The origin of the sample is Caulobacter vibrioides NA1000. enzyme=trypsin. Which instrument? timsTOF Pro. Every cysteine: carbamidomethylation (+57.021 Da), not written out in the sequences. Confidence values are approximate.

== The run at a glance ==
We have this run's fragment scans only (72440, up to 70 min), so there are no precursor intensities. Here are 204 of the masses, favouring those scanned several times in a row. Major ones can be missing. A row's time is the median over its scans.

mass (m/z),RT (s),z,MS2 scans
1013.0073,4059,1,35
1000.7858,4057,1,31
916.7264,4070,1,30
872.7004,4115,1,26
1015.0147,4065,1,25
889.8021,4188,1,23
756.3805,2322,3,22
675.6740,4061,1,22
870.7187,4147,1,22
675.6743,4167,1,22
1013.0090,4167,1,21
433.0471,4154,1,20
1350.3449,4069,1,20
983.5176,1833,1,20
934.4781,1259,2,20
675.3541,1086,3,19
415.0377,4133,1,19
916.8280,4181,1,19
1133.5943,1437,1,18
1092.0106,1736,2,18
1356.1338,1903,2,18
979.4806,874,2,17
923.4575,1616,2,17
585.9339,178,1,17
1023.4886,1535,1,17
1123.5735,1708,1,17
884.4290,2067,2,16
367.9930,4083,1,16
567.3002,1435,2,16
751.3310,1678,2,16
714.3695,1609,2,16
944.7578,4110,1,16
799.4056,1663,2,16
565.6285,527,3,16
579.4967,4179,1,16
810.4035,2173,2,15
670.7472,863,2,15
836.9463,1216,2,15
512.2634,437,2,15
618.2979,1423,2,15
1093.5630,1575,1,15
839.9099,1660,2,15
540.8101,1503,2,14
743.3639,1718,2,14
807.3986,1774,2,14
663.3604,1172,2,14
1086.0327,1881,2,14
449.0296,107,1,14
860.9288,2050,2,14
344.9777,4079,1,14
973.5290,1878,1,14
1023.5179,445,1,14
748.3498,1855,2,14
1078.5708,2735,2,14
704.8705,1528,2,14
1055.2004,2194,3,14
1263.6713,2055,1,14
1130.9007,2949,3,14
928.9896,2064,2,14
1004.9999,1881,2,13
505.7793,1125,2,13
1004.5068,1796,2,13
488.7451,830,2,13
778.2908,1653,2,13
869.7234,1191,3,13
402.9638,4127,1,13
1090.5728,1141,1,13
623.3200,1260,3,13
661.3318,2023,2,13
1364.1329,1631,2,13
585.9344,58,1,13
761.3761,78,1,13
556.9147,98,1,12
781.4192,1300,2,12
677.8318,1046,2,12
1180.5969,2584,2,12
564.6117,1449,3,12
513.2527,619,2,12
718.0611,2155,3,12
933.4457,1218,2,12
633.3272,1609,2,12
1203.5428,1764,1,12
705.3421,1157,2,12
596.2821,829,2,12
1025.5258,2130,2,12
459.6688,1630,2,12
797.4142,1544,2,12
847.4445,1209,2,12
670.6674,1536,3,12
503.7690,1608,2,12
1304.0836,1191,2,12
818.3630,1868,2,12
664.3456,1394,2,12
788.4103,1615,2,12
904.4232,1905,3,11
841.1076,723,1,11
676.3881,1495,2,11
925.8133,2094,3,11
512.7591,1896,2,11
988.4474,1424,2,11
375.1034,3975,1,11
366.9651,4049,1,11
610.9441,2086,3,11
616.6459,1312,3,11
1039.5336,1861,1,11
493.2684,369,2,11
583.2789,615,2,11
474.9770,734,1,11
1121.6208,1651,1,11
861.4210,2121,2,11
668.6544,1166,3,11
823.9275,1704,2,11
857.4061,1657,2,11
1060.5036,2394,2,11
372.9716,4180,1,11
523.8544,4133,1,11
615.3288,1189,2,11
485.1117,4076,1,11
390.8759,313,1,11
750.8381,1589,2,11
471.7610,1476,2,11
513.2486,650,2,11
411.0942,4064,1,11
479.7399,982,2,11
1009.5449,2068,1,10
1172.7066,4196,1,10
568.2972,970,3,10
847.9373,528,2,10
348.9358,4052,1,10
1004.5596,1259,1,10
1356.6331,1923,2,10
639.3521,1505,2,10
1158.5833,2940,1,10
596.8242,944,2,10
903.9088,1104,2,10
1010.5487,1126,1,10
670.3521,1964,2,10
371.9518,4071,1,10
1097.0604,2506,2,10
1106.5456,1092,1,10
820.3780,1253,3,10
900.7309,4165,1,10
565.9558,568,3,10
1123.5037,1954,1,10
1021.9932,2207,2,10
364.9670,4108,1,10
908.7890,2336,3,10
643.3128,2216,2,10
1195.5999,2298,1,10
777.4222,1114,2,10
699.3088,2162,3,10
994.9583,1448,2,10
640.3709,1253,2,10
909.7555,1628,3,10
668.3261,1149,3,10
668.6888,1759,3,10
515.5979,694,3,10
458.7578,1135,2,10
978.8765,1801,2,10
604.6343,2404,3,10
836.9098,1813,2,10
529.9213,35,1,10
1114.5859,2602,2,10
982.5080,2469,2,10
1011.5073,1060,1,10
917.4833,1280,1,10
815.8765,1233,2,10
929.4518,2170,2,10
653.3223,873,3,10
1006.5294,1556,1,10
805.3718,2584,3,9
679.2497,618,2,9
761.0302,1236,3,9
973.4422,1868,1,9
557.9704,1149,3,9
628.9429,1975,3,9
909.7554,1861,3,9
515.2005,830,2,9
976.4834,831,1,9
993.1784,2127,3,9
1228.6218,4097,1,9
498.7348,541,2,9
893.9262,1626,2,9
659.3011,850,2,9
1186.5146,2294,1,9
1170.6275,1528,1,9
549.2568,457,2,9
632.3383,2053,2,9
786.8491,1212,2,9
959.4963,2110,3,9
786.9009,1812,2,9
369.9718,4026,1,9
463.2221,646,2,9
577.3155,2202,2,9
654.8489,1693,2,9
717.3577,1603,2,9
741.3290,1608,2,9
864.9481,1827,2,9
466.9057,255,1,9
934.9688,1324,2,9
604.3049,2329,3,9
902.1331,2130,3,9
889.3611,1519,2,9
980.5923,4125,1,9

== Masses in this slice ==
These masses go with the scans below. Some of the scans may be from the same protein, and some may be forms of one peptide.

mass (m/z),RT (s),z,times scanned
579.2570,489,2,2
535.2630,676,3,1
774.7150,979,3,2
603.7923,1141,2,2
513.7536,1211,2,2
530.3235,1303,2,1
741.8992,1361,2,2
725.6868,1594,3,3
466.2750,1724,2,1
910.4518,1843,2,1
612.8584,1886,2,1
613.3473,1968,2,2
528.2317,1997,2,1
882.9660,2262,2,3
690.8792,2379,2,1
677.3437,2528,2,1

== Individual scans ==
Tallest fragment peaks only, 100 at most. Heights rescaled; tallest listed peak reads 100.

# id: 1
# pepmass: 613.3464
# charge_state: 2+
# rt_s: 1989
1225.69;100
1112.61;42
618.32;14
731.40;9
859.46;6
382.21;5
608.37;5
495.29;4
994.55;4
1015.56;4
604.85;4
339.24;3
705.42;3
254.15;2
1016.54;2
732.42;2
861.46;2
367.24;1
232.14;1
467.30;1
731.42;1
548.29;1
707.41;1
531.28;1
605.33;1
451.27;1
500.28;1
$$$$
Candidate peptides:
1. IPGVQISAIN(+0.98)GR (confidence 0.98)
Source protein: TonB-dependent receptor (CCNA_00573, A0A0H3C423)
Annotation: 232.14 y2 +GR | 531.28 y5 +AIN(+0.98) | 618.32 y6 +S | 731.40 y7 +I | 859.46 y8 +Q | 1015.56 y10 +GV | 1112.61 y11 +P | 367.24 b4 | 495.29 b5 +Q | 608.37 b6 +I | 994.55 b10 | 548.29 y11-NH3 2+ | 339.24 a4 | 1225.69 prec | 254.15 PGV internal

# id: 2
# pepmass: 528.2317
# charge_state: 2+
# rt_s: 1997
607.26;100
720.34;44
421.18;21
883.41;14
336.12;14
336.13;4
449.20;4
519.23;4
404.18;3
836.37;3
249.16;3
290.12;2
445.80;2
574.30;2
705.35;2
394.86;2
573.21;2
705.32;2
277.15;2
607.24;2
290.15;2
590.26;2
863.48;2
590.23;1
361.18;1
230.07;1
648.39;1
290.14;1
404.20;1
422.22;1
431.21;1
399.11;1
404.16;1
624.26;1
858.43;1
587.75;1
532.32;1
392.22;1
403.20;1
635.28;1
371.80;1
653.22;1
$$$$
Candidate peptides:
1. GDYLWMDR (confidence 0.99)
Source protein: TonB-dependent receptor (CCNA_00573, A0A0H3C423)
Annotation: 290.15 y2 +DR | 421.18 y3 +M | 607.26 y4 +W | 720.34 y5 +L | 883.41 y6 +Y | 336.12 b3 +GDY | 449.20 b4 +L | 635.28 b5 +W | 404.16 y3-NH3 | 519.23 prec-H2O 2+ | 277.15 YL internal | 431.21 LWM internal

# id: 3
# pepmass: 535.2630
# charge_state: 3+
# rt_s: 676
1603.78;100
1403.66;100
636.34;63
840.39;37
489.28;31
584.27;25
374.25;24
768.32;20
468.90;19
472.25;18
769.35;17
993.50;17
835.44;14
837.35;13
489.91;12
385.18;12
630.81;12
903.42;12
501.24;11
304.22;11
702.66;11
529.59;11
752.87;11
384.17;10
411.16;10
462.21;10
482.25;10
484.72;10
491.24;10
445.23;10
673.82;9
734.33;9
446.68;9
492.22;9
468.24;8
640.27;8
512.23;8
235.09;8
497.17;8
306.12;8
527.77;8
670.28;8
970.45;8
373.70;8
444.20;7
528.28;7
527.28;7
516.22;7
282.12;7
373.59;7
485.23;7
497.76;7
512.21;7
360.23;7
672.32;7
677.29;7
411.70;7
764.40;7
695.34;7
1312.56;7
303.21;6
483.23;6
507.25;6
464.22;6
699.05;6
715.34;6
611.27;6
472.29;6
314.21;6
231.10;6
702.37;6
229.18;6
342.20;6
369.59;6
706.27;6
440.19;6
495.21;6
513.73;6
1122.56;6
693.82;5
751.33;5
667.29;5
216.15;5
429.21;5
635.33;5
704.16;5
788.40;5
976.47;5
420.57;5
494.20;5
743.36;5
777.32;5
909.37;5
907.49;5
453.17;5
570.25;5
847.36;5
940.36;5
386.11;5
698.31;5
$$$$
Candidate peptides:
1. TVGSHESAAQFDAKR (confidence 0.99)
Source protein: TonB-dependent receptor (CCNA_00573, A0A0H3C423)
Annotation: 303.21 y2 +KR | 374.25 y3 +A | 489.28 y4 +D | 636.34 y5 +F | 764.40 y6 +Q | 835.44 y7 +A | 993.50 y9 +SA | 1122.56 y10 +E | 673.82 y12 2+ +SH | 1403.66 y13 +G | 611.27 b6 | 698.31 b7 +S | 769.35 b8 +A | 385.18 b8 2+ | 840.39 b9 +A | 484.72 b10 2+ +Q | 715.34 b14 2+ | 472.25 y4-NH3 | 373.70 y6-H2O 2+ | 445.23 y8-NH3 2+ | 976.47 y9-NH3 | 693.82 y13-NH3 2+ | 743.36 y14-NH3 2+ | 464.22 b5-H2O | 751.33 b8-H2O | 411.70 b9-H2O 2+ | 529.59 prec-NH3 3+ | 1603.78 prec | 411.16 GSHE internal

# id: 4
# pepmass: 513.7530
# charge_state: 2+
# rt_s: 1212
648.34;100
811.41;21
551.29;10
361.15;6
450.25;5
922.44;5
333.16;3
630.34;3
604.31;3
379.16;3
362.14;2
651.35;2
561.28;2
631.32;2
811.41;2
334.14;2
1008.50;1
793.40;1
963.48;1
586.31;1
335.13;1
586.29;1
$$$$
Candidate peptides:
1. NTYPTGAFR (confidence 0.99)
Source protein: TonB-dependent receptor (CCNA_00573, A0A0H3C423)
Annotation: 450.25 y4 | 551.29 y5 +T | 648.34 y6 +P | 811.41 y7 +Y | 379.16 b3 +NTY | 630.34 y6-H2O | 631.32 y6-NH3 | 793.40 y7-H2O | 361.15 b3-H2O | 362.14 b3-NH3

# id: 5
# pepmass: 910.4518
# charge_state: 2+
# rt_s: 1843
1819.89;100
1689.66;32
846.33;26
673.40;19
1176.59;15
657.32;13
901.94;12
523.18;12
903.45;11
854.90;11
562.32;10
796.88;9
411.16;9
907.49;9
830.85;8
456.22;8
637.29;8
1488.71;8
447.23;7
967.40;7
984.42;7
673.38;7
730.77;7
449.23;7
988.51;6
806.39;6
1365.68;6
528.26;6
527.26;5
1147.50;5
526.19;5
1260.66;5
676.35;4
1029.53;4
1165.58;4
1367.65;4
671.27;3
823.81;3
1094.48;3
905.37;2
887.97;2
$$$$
Candidate peptides:
1. NINNAQEEAYLINASR (confidence 0.99)
Source protein: TonB-dependent receptor (CCNA_00573, A0A0H3C423)
Annotation: 447.23 y4 | 673.40 y6 +LI | 907.49 y8 +AY | 1165.58 y10 +EE | 796.88 y14 2+ | 456.22 b4 | 527.26 b5 +A | 984.42 b9 | 1147.50 b10 +Y | 637.29 b6-H2O | 967.40 b9-NH3 | 901.94 prec-NH3 2+ | 1819.89 prec

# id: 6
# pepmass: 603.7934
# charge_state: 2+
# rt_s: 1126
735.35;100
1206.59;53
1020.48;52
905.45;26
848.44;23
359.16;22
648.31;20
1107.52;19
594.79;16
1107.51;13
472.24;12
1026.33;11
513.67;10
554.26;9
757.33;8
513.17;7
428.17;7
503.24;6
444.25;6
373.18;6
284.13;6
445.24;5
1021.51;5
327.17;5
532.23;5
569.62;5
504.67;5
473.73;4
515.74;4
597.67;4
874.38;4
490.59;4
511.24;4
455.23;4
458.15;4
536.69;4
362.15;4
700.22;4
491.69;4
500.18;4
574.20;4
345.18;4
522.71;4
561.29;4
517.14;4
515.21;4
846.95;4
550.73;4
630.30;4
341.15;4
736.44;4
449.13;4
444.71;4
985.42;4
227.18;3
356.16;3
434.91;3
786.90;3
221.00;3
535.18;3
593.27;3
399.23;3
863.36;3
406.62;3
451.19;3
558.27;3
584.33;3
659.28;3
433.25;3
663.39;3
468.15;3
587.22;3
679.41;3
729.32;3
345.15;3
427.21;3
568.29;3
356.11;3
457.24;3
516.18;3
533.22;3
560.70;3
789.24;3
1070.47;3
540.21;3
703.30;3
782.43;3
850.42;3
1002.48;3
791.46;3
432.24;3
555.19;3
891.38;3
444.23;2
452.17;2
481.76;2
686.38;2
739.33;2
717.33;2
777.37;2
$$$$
Candidate peptides:
1. VSDGISSEDIGK (confidence 0.99)
Source protein: TonB-dependent receptor (CCNA_00573, A0A0H3C423)
Annotation: 432.24 y4 | 561.29 y5 +E | 648.31 y6 +S | 735.35 y7 +S | 848.44 y8 +I | 905.45 y9 +G | 1020.48 y10 +D | 1107.52 y11 +S | 554.26 y11 2+ | 359.16 b4 | 472.24 b5 +I | 630.30 y6-H2O | 717.33 y7-H2O | 444.23 y9-H2O 2+ | 444.71 y9-NH3 2+ | 1002.48 y10-H2O | 284.13 b3-H2O | 341.15 b4-H2O | 757.33 b8-H2O | 594.79 prec-H2O 2+ | 1206.59 prec | 345.18 GISS internal

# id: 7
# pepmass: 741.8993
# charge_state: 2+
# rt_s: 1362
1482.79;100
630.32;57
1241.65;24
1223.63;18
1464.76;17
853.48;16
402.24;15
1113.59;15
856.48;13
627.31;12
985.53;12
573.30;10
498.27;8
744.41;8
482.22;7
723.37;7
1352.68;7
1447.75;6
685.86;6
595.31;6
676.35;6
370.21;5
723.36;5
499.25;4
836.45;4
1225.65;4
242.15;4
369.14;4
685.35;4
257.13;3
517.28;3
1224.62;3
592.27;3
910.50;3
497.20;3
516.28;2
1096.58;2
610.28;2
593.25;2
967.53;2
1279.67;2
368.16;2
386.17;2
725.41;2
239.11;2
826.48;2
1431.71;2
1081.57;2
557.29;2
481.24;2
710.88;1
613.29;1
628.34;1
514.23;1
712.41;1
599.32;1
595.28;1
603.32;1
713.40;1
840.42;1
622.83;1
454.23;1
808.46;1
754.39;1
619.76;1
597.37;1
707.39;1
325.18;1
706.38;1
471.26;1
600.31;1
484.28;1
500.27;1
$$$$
Candidate peptides:
1. LQQQELIGGNPTGK (confidence 0.99)
Source protein: TonB-dependent receptor (CCNA_00573, A0A0H3C423)
Annotation: 402.24 y4 | 516.28 y5 +N | 573.30 y6 +G | 630.32 y7 +G | 856.48 y9 +LI | 985.53 y10 +E | 1113.59 y11 +Q | 557.29 y11 2+ | 1241.65 y12 +Q | 685.35 y13 2+ +Q | 242.15 b2 +LQ | 370.21 b3 +Q | 498.27 b4 +Q | 627.31 b5 +E | 853.48 b7 +LI | 910.50 b8 +G | 967.53 b9 +G | 1081.57 b10 +N | 1279.67 b12 +PT | 499.25 y5-NH3 | 613.29 y7-NH3 | 1096.58 y11-NH3 | 1223.63 y12-H2O | 1224.62 y12-NH3 | 1352.68 y13-NH3 | 676.35 y13-H2O 2+ | 481.24 b4-NH3 | 610.28 b5-NH3 | 723.37 b6-NH3 | 836.45 b7-NH3 | 1482.79 prec | 257.13 QQ internal | 368.16 QQE-H2O internal | 386.17 QQE internal | 514.23 QQQE internal

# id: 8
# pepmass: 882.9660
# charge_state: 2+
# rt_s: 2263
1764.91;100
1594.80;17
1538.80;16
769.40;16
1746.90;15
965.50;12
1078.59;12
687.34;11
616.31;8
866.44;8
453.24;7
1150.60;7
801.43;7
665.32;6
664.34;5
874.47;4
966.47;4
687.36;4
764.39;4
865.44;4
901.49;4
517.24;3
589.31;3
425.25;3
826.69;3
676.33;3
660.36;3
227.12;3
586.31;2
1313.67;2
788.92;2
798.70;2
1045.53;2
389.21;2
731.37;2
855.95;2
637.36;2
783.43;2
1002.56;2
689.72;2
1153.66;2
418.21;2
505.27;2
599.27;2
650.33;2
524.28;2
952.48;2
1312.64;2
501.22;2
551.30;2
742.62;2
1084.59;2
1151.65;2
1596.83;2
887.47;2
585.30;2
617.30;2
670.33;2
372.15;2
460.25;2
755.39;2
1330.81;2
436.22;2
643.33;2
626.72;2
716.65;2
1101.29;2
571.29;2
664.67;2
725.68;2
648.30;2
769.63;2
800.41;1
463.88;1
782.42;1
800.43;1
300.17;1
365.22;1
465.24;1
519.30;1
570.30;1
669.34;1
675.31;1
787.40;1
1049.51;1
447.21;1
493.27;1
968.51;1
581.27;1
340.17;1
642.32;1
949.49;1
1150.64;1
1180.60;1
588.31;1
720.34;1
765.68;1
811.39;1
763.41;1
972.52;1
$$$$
Candidate peptides:
1. GLGPQYALTTVNGQAFK (confidence 0.99)
Source protein: TonB-dependent receptor (CCNA_00573, A0A0H3C423)
Annotation: 365.22 y3 +AFK | 493.27 y4 +Q | 664.34 y6 +NG | 763.41 y7 +V | 965.50 y9 +TT | 1078.59 y10 +L | 769.40 y14 2+ | 1594.80 y15 +G | 453.24 b5 | 616.31 b6 +Y | 687.34 b7 +A | 800.43 b8 +L | 901.49 b9 +T | 788.92 y15-H2O 2+ | 436.22 b5-NH3 | 599.27 b6-NH3 | 669.34 b7-H2O | 670.33 b7-NH3 | 782.42 b8-H2O | 425.25 a5 | 588.31 a6 | 874.47 prec-NH3 2+ | 1764.91 prec

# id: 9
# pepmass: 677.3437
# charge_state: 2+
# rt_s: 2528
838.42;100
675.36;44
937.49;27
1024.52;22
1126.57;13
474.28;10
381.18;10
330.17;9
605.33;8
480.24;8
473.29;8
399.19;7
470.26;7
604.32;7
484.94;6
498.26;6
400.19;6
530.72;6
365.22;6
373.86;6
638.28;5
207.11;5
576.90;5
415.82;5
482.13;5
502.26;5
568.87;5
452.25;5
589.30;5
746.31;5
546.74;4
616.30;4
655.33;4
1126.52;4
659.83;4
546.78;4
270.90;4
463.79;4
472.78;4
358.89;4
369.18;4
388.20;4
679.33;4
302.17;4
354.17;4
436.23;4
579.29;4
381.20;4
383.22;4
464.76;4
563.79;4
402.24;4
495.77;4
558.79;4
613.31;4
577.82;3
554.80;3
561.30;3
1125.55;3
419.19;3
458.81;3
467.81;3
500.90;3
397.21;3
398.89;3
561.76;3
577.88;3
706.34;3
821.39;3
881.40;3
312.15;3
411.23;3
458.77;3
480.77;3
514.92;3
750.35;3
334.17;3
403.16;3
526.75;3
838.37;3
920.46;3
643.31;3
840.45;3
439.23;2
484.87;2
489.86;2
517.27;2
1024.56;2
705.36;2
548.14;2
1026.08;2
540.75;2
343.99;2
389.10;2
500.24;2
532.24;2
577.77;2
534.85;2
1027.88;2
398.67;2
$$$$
Candidate peptides:
1. DLTSVYAMANLR (confidence 0.99)
Source protein: TonB-dependent receptor (CCNA_00573, A0A0H3C423)
Annotation: 402.24 y3 +NLR | 473.29 y4 +A | 604.32 y5 +M | 675.36 y6 +A | 838.42 y7 +Y | 937.49 y8 +V | 1024.52 y9 +S | 1125.55 y10 +T | 330.17 b3 +DLT | 679.33 b6 +SVY | 881.40 b8 +AM | 821.39 y7-NH3 | 920.46 y8-NH3 | 312.15 b3-H2O | 399.19 b4-H2O | 498.26 b5-H2O | 302.17 a3 | 334.17 VYA internal

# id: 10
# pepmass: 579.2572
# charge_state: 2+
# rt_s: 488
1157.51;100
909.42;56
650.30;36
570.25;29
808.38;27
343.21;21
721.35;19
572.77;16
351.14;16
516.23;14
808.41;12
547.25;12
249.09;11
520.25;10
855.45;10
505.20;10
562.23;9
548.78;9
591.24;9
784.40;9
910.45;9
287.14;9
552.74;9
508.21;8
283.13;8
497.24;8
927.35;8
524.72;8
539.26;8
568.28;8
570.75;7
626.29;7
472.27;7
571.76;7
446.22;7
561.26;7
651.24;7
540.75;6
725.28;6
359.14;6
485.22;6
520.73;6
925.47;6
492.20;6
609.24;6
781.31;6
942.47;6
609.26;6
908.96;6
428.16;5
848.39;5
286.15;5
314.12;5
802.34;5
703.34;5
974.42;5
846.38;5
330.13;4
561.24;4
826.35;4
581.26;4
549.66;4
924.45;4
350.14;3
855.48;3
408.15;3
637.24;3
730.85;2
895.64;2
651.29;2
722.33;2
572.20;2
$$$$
Candidate peptides:
1. TM(+15.99)TSATDTTGR (confidence 0.99)
Source protein: TonB-dependent receptor (CCNA_00573, A0A0H3C423)
Annotation: 650.30 y6 | 721.35 y7 +A | 808.38 y8 +S | 909.42 y9 +T | 249.09 b2 +TM(+15.99) | 350.14 b3 +T | 508.21 b5 +SA | 609.26 b6 +T | 703.34 y7-H2O | 591.24 b6-H2O | 581.26 a6 | 570.25 prec-H2O 2+ | 570.75 prec-NH3 2+ | 1157.51 prec

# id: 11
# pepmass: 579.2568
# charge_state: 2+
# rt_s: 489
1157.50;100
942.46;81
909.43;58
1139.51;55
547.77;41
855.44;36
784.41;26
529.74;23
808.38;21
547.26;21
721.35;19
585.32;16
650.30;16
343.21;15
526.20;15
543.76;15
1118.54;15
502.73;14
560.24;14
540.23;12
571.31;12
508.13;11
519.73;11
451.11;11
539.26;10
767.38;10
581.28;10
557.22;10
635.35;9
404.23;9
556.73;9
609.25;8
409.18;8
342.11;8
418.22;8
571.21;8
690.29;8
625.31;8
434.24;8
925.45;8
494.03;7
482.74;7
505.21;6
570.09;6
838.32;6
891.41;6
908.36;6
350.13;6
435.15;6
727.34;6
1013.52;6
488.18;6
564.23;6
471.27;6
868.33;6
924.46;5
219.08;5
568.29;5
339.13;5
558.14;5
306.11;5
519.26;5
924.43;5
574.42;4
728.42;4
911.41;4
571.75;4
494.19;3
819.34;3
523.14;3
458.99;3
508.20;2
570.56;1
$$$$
The same precursor as scan 10 and at about the same time. The peaks in common include that scan's b3, b5, b6, y6, y7, y8 and y9.
Candidate peptides:
1. TM(+15.99)TSATDTTGR (confidence 0.99)
Source protein: TonB-dependent receptor (CCNA_00573, A0A0H3C423)
Annotation: 434.24 y4 | 650.30 y6 +TD | 721.35 y7 +A | 808.38 y8 +S | 909.43 y9 +T | 350.13 b3 +TM(+15.99)T | 508.20 b5 +SA | 609.25 b6 +T | 891.41 y9-H2O | 519.73 y10-H2O 2+ | 908.36 b9-H2O | 547.26 prec-CH4SO 2+

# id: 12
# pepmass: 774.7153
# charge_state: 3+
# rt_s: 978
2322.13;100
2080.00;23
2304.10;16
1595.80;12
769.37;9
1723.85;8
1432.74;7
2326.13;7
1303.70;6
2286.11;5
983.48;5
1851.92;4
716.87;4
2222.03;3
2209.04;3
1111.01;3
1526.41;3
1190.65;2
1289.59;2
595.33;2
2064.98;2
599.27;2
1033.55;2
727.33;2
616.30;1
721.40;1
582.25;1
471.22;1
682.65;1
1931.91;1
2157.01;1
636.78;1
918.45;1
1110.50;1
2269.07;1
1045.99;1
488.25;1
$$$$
Candidate peptides:
1. LENNQQYENRPQSTSALTTK (confidence 0.99)
Source protein: TonB-dependent receptor (CCNA_00573, A0A0H3C423)
Annotation: 721.40 y7 | 1033.55 y10 +PQS | 595.33 y11 2+ +R | 1303.70 y12 +N | 1432.74 y13 +E | 716.87 y13 2+ | 1595.80 y14 +Y | 1723.85 y15 +Q | 1851.92 y16 +Q | 983.48 y17 2+ +N | 2080.00 y18 +N | 2209.04 y19 +E | 471.22 b4 | 599.27 b5 +Q | 727.33 b6 +Q | 1289.59 b10 | 582.25 b5-NH3 | 636.78 b10-NH3 2+ | 2322.13 prec

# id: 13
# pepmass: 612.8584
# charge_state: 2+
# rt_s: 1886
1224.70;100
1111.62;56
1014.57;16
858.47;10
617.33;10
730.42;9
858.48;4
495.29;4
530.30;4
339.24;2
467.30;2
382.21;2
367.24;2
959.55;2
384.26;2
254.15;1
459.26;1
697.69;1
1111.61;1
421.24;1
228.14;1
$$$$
Compared with scan 1, the neutral mass is about 0.98 Da lighter. Shared peaks include that scan's b4 and b5. Moved by the same mass: that scan's y5 to 530.30, y6 to 617.33, y7 to 730.42, y8 to 858.48, y10 to 1014.57.
Candidate peptides:
1. IPGVQISAINGR (confidence 0.99)
Source protein: TonB-dependent receptor (CCNA_00573, A0A0H3C423)
Annotation: 459.26 y4 | 530.30 y5 +A | 617.33 y6 +S | 730.42 y7 +I | 858.48 y8 +Q | 1014.57 y10 +GV | 1111.62 y11 +P | 367.24 b4 | 495.29 b5 +Q | 339.24 a4 | 467.30 a5 | 1224.70 prec | 254.15 PGV internal | 382.21 PGVQ internal

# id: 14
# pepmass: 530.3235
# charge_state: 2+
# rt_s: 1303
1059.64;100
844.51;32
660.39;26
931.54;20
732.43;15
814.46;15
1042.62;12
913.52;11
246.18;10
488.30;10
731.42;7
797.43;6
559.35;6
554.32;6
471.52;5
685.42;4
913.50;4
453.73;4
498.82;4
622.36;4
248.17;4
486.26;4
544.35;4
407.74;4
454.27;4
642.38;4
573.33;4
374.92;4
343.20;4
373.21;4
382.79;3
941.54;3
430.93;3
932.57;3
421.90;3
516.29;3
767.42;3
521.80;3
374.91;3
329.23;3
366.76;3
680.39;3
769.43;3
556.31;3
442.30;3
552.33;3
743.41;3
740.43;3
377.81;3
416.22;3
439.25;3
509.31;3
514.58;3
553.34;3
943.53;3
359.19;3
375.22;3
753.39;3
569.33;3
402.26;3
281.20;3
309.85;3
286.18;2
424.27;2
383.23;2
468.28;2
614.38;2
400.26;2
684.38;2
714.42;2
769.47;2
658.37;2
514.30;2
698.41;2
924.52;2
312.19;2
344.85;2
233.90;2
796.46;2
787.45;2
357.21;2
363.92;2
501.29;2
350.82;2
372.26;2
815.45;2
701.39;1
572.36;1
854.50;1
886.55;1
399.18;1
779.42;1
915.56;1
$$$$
Candidate peptides:
1. KSLATALEVK (confidence 0.99)
Source protein: TonB-dependent receptor (CCNA_00573, A0A0H3C423)
Annotation: 246.18 y2 +VK | 375.22 y3 +E | 488.30 y4 +L | 559.35 y5 +A | 660.39 y6 +T | 731.42 y7 +A | 844.51 y8 +L | 931.54 y9 +S | 400.26 b4 | 501.29 b5 +T | 685.42 b7 +AL | 814.46 b8 +E | 407.74 b8 2+ | 913.52 b9 +V | 357.21 y3-H2O | 642.38 y6-H2O | 312.19 b3-NH3 | 383.23 b4-NH3 | 554.32 b6-H2O | 796.46 b8-H2O | 797.43 b8-NH3 | 372.26 a4 | 521.80 prec-NH3 2+ | 1059.64 prec | 286.18 LAT internal | 373.21 SLAT internal

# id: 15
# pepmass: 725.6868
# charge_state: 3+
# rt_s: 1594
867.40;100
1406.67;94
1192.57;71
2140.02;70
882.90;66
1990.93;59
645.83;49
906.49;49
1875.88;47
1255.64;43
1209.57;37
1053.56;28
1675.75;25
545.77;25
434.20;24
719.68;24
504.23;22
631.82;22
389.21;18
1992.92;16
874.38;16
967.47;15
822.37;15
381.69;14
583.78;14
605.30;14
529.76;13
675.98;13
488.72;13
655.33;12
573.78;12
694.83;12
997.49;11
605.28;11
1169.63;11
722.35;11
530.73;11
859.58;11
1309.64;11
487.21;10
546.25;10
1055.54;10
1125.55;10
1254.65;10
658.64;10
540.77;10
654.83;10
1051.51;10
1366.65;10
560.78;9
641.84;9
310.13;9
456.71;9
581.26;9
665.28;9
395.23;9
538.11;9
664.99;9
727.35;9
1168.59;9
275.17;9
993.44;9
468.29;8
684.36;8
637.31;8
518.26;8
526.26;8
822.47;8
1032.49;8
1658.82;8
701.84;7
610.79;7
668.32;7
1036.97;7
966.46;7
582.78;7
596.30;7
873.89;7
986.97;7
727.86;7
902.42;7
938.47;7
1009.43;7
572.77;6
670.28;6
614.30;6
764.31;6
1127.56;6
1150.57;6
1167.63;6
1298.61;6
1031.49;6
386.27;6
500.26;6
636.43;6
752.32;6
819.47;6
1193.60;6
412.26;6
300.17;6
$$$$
Candidate peptides:
1. LANLSEHTANGTVYWENQK (confidence 0.99)
Source protein: TonB-dependent receptor (CCNA_00573, A0A0H3C423)
Annotation: 275.17 y2 +QK | 389.21 y3 +N | 518.26 y4 +E | 867.40 y6 +YW | 434.20 y6 2+ | 966.46 y7 +V | 1309.64 y11 | 1990.93 y17 | 1031.49 y18 2+ +A | 412.26 b4 | 1051.51 b10 | 526.26 b10 2+ | 1209.57 b12 +GT | 605.30 b12 2+ | 654.83 b13 2+ +V | 610.79 y10-H2O 2+ | 873.89 y15-NH3 2+ | 986.97 y17-H2O 2+ | 395.23 b4-NH3 | 545.77 b11-H2O 2+ | 546.25 b11-NH3 2+ | 1192.57 b12-NH3 | 596.30 b12-H2O 2+ | 645.83 b13-H2O 2+ | 727.35 b14-H2O 2+ | 727.86 b14-NH3 2+ | 719.68 prec-H2O 3+

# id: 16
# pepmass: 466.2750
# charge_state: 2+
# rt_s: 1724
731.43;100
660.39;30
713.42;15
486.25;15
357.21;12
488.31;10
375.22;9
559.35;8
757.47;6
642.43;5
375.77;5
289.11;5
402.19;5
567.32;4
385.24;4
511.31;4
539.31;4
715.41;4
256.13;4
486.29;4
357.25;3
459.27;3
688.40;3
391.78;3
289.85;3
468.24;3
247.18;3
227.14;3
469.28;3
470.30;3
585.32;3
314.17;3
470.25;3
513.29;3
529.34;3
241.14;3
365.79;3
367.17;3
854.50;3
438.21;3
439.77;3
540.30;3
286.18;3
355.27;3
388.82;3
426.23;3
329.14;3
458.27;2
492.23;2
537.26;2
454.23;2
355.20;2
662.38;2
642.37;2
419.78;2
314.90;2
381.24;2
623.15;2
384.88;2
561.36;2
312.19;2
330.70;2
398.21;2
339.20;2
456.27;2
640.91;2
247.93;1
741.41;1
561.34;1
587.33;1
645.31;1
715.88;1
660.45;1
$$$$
Compared with scan 14, this peptide measures about 128.10 Da lighter. Shared peaks include that scan's y3, y4, y5, y6 and y7.
Candidate peptides:
1. SLATALEVK (confidence 0.99)
Source protein: TonB-dependent receptor (CCNA_00573, A0A0H3C423)
Annotation: 375.22 y3 +EVK | 488.31 y4 +L | 559.35 y5 +A | 660.39 y6 +T | 330.70 y6 2+ | 731.43 y7 +A | 357.21 y3-H2O | 470.30 y4-H2O | 642.37 y6-H2O | 713.42 y7-H2O | 426.23 b5-H2O | 539.31 b6-H2O | 314.17 ALE internal

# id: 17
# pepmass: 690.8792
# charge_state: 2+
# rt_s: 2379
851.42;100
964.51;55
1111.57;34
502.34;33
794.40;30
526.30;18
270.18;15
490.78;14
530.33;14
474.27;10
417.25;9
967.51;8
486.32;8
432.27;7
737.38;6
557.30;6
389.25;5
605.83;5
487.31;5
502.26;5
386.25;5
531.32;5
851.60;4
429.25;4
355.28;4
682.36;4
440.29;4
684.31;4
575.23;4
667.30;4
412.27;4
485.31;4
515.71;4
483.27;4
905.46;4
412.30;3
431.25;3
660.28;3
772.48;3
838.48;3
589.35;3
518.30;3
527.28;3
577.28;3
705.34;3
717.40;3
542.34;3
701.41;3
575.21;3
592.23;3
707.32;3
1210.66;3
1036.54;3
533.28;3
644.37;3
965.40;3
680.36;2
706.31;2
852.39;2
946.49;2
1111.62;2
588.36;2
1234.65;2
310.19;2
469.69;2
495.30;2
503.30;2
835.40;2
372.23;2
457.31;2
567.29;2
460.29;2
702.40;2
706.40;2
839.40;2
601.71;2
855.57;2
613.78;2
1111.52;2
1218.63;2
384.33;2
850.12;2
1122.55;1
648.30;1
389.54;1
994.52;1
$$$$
Candidate peptides:
1. LGVFLGGGYQELK (confidence 0.99)
Source protein: TonB-dependent receptor (CCNA_00573, A0A0H3C423)
Annotation: 680.36 y5 | 737.38 y6 +G | 794.40 y7 +G | 851.42 y8 +G | 964.51 y9 +L | 1111.57 y10 +F | 1210.66 y11 +V | 605.83 y11 2+ | 270.18 b3 +LGV | 417.25 b4 +F | 530.33 b5 +L | 644.37 b7 +GG | 701.41 b8 +G | 1234.65 b12 | 946.49 y9-H2O | 502.34 a5 | 682.36 prec-NH3 2+

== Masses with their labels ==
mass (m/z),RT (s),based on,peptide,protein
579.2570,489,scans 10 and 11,TM(+15.99)TSATDTTGR,TonB-dependent receptor (A0A0H3C423)
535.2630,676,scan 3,TVGSHESAAQFDAKR,TonB-dependent receptor (A0A0H3C423)
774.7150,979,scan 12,LENNQQYENRPQSTSALTTK,TonB-dependent receptor (A0A0H3C423)
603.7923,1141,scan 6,VSDGISSEDIGK,TonB-dependent receptor (A0A0H3C423)
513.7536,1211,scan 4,NTYPTGAFR,TonB-dependent receptor (A0A0H3C423)
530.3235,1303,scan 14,KSLATALEVK,TonB-dependent receptor (A0A0H3C423)
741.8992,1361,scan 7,LQQQELIGGNPTGK,TonB-dependent receptor (A0A0H3C423)
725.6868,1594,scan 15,LANLSEHTANGTVYWENQK,TonB-dependent receptor (A0A0H3C423)
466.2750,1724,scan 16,SLATALEVK,TonB-dependent receptor (A0A0H3C423)
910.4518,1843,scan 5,NINNAQEEAYLINASR,TonB-dependent receptor (A0A0H3C423)
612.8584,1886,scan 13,IPGVQISAINGR,TonB-dependent receptor (A0A0H3C423)
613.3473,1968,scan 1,IPGVQISAIN(+0.98)GR,TonB-dependent receptor (A0A0H3C423)
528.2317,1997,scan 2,GDYLWMDR,TonB-dependent receptor (A0A0H3C423)
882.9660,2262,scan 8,GLGPQYALTTVNGQAFK,TonB-dependent receptor (A0A0H3C423)
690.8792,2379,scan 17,LGVFLGGGYQELK,TonB-dependent receptor (A0A0H3C423)
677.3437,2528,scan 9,DLTSVYAMANLR,TonB-dependent receptor (A0A0H3C423)

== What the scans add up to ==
- Scans 1, 2, 3, 4, 5, 6, 7, 8, 9, 10, 11, 12, 13, 14, 15, 16 and 17: 15 peptides of TonB-dependent receptor (CCNA_00573, A0A0H3C423). These scans cover residues 87-96, 102-113, 126-137, 145-161, 222-235, 249-261, 264-271, 362-381, 451-474, 570-581, 673-683, 815-833 and 889-904 of its 923 residues.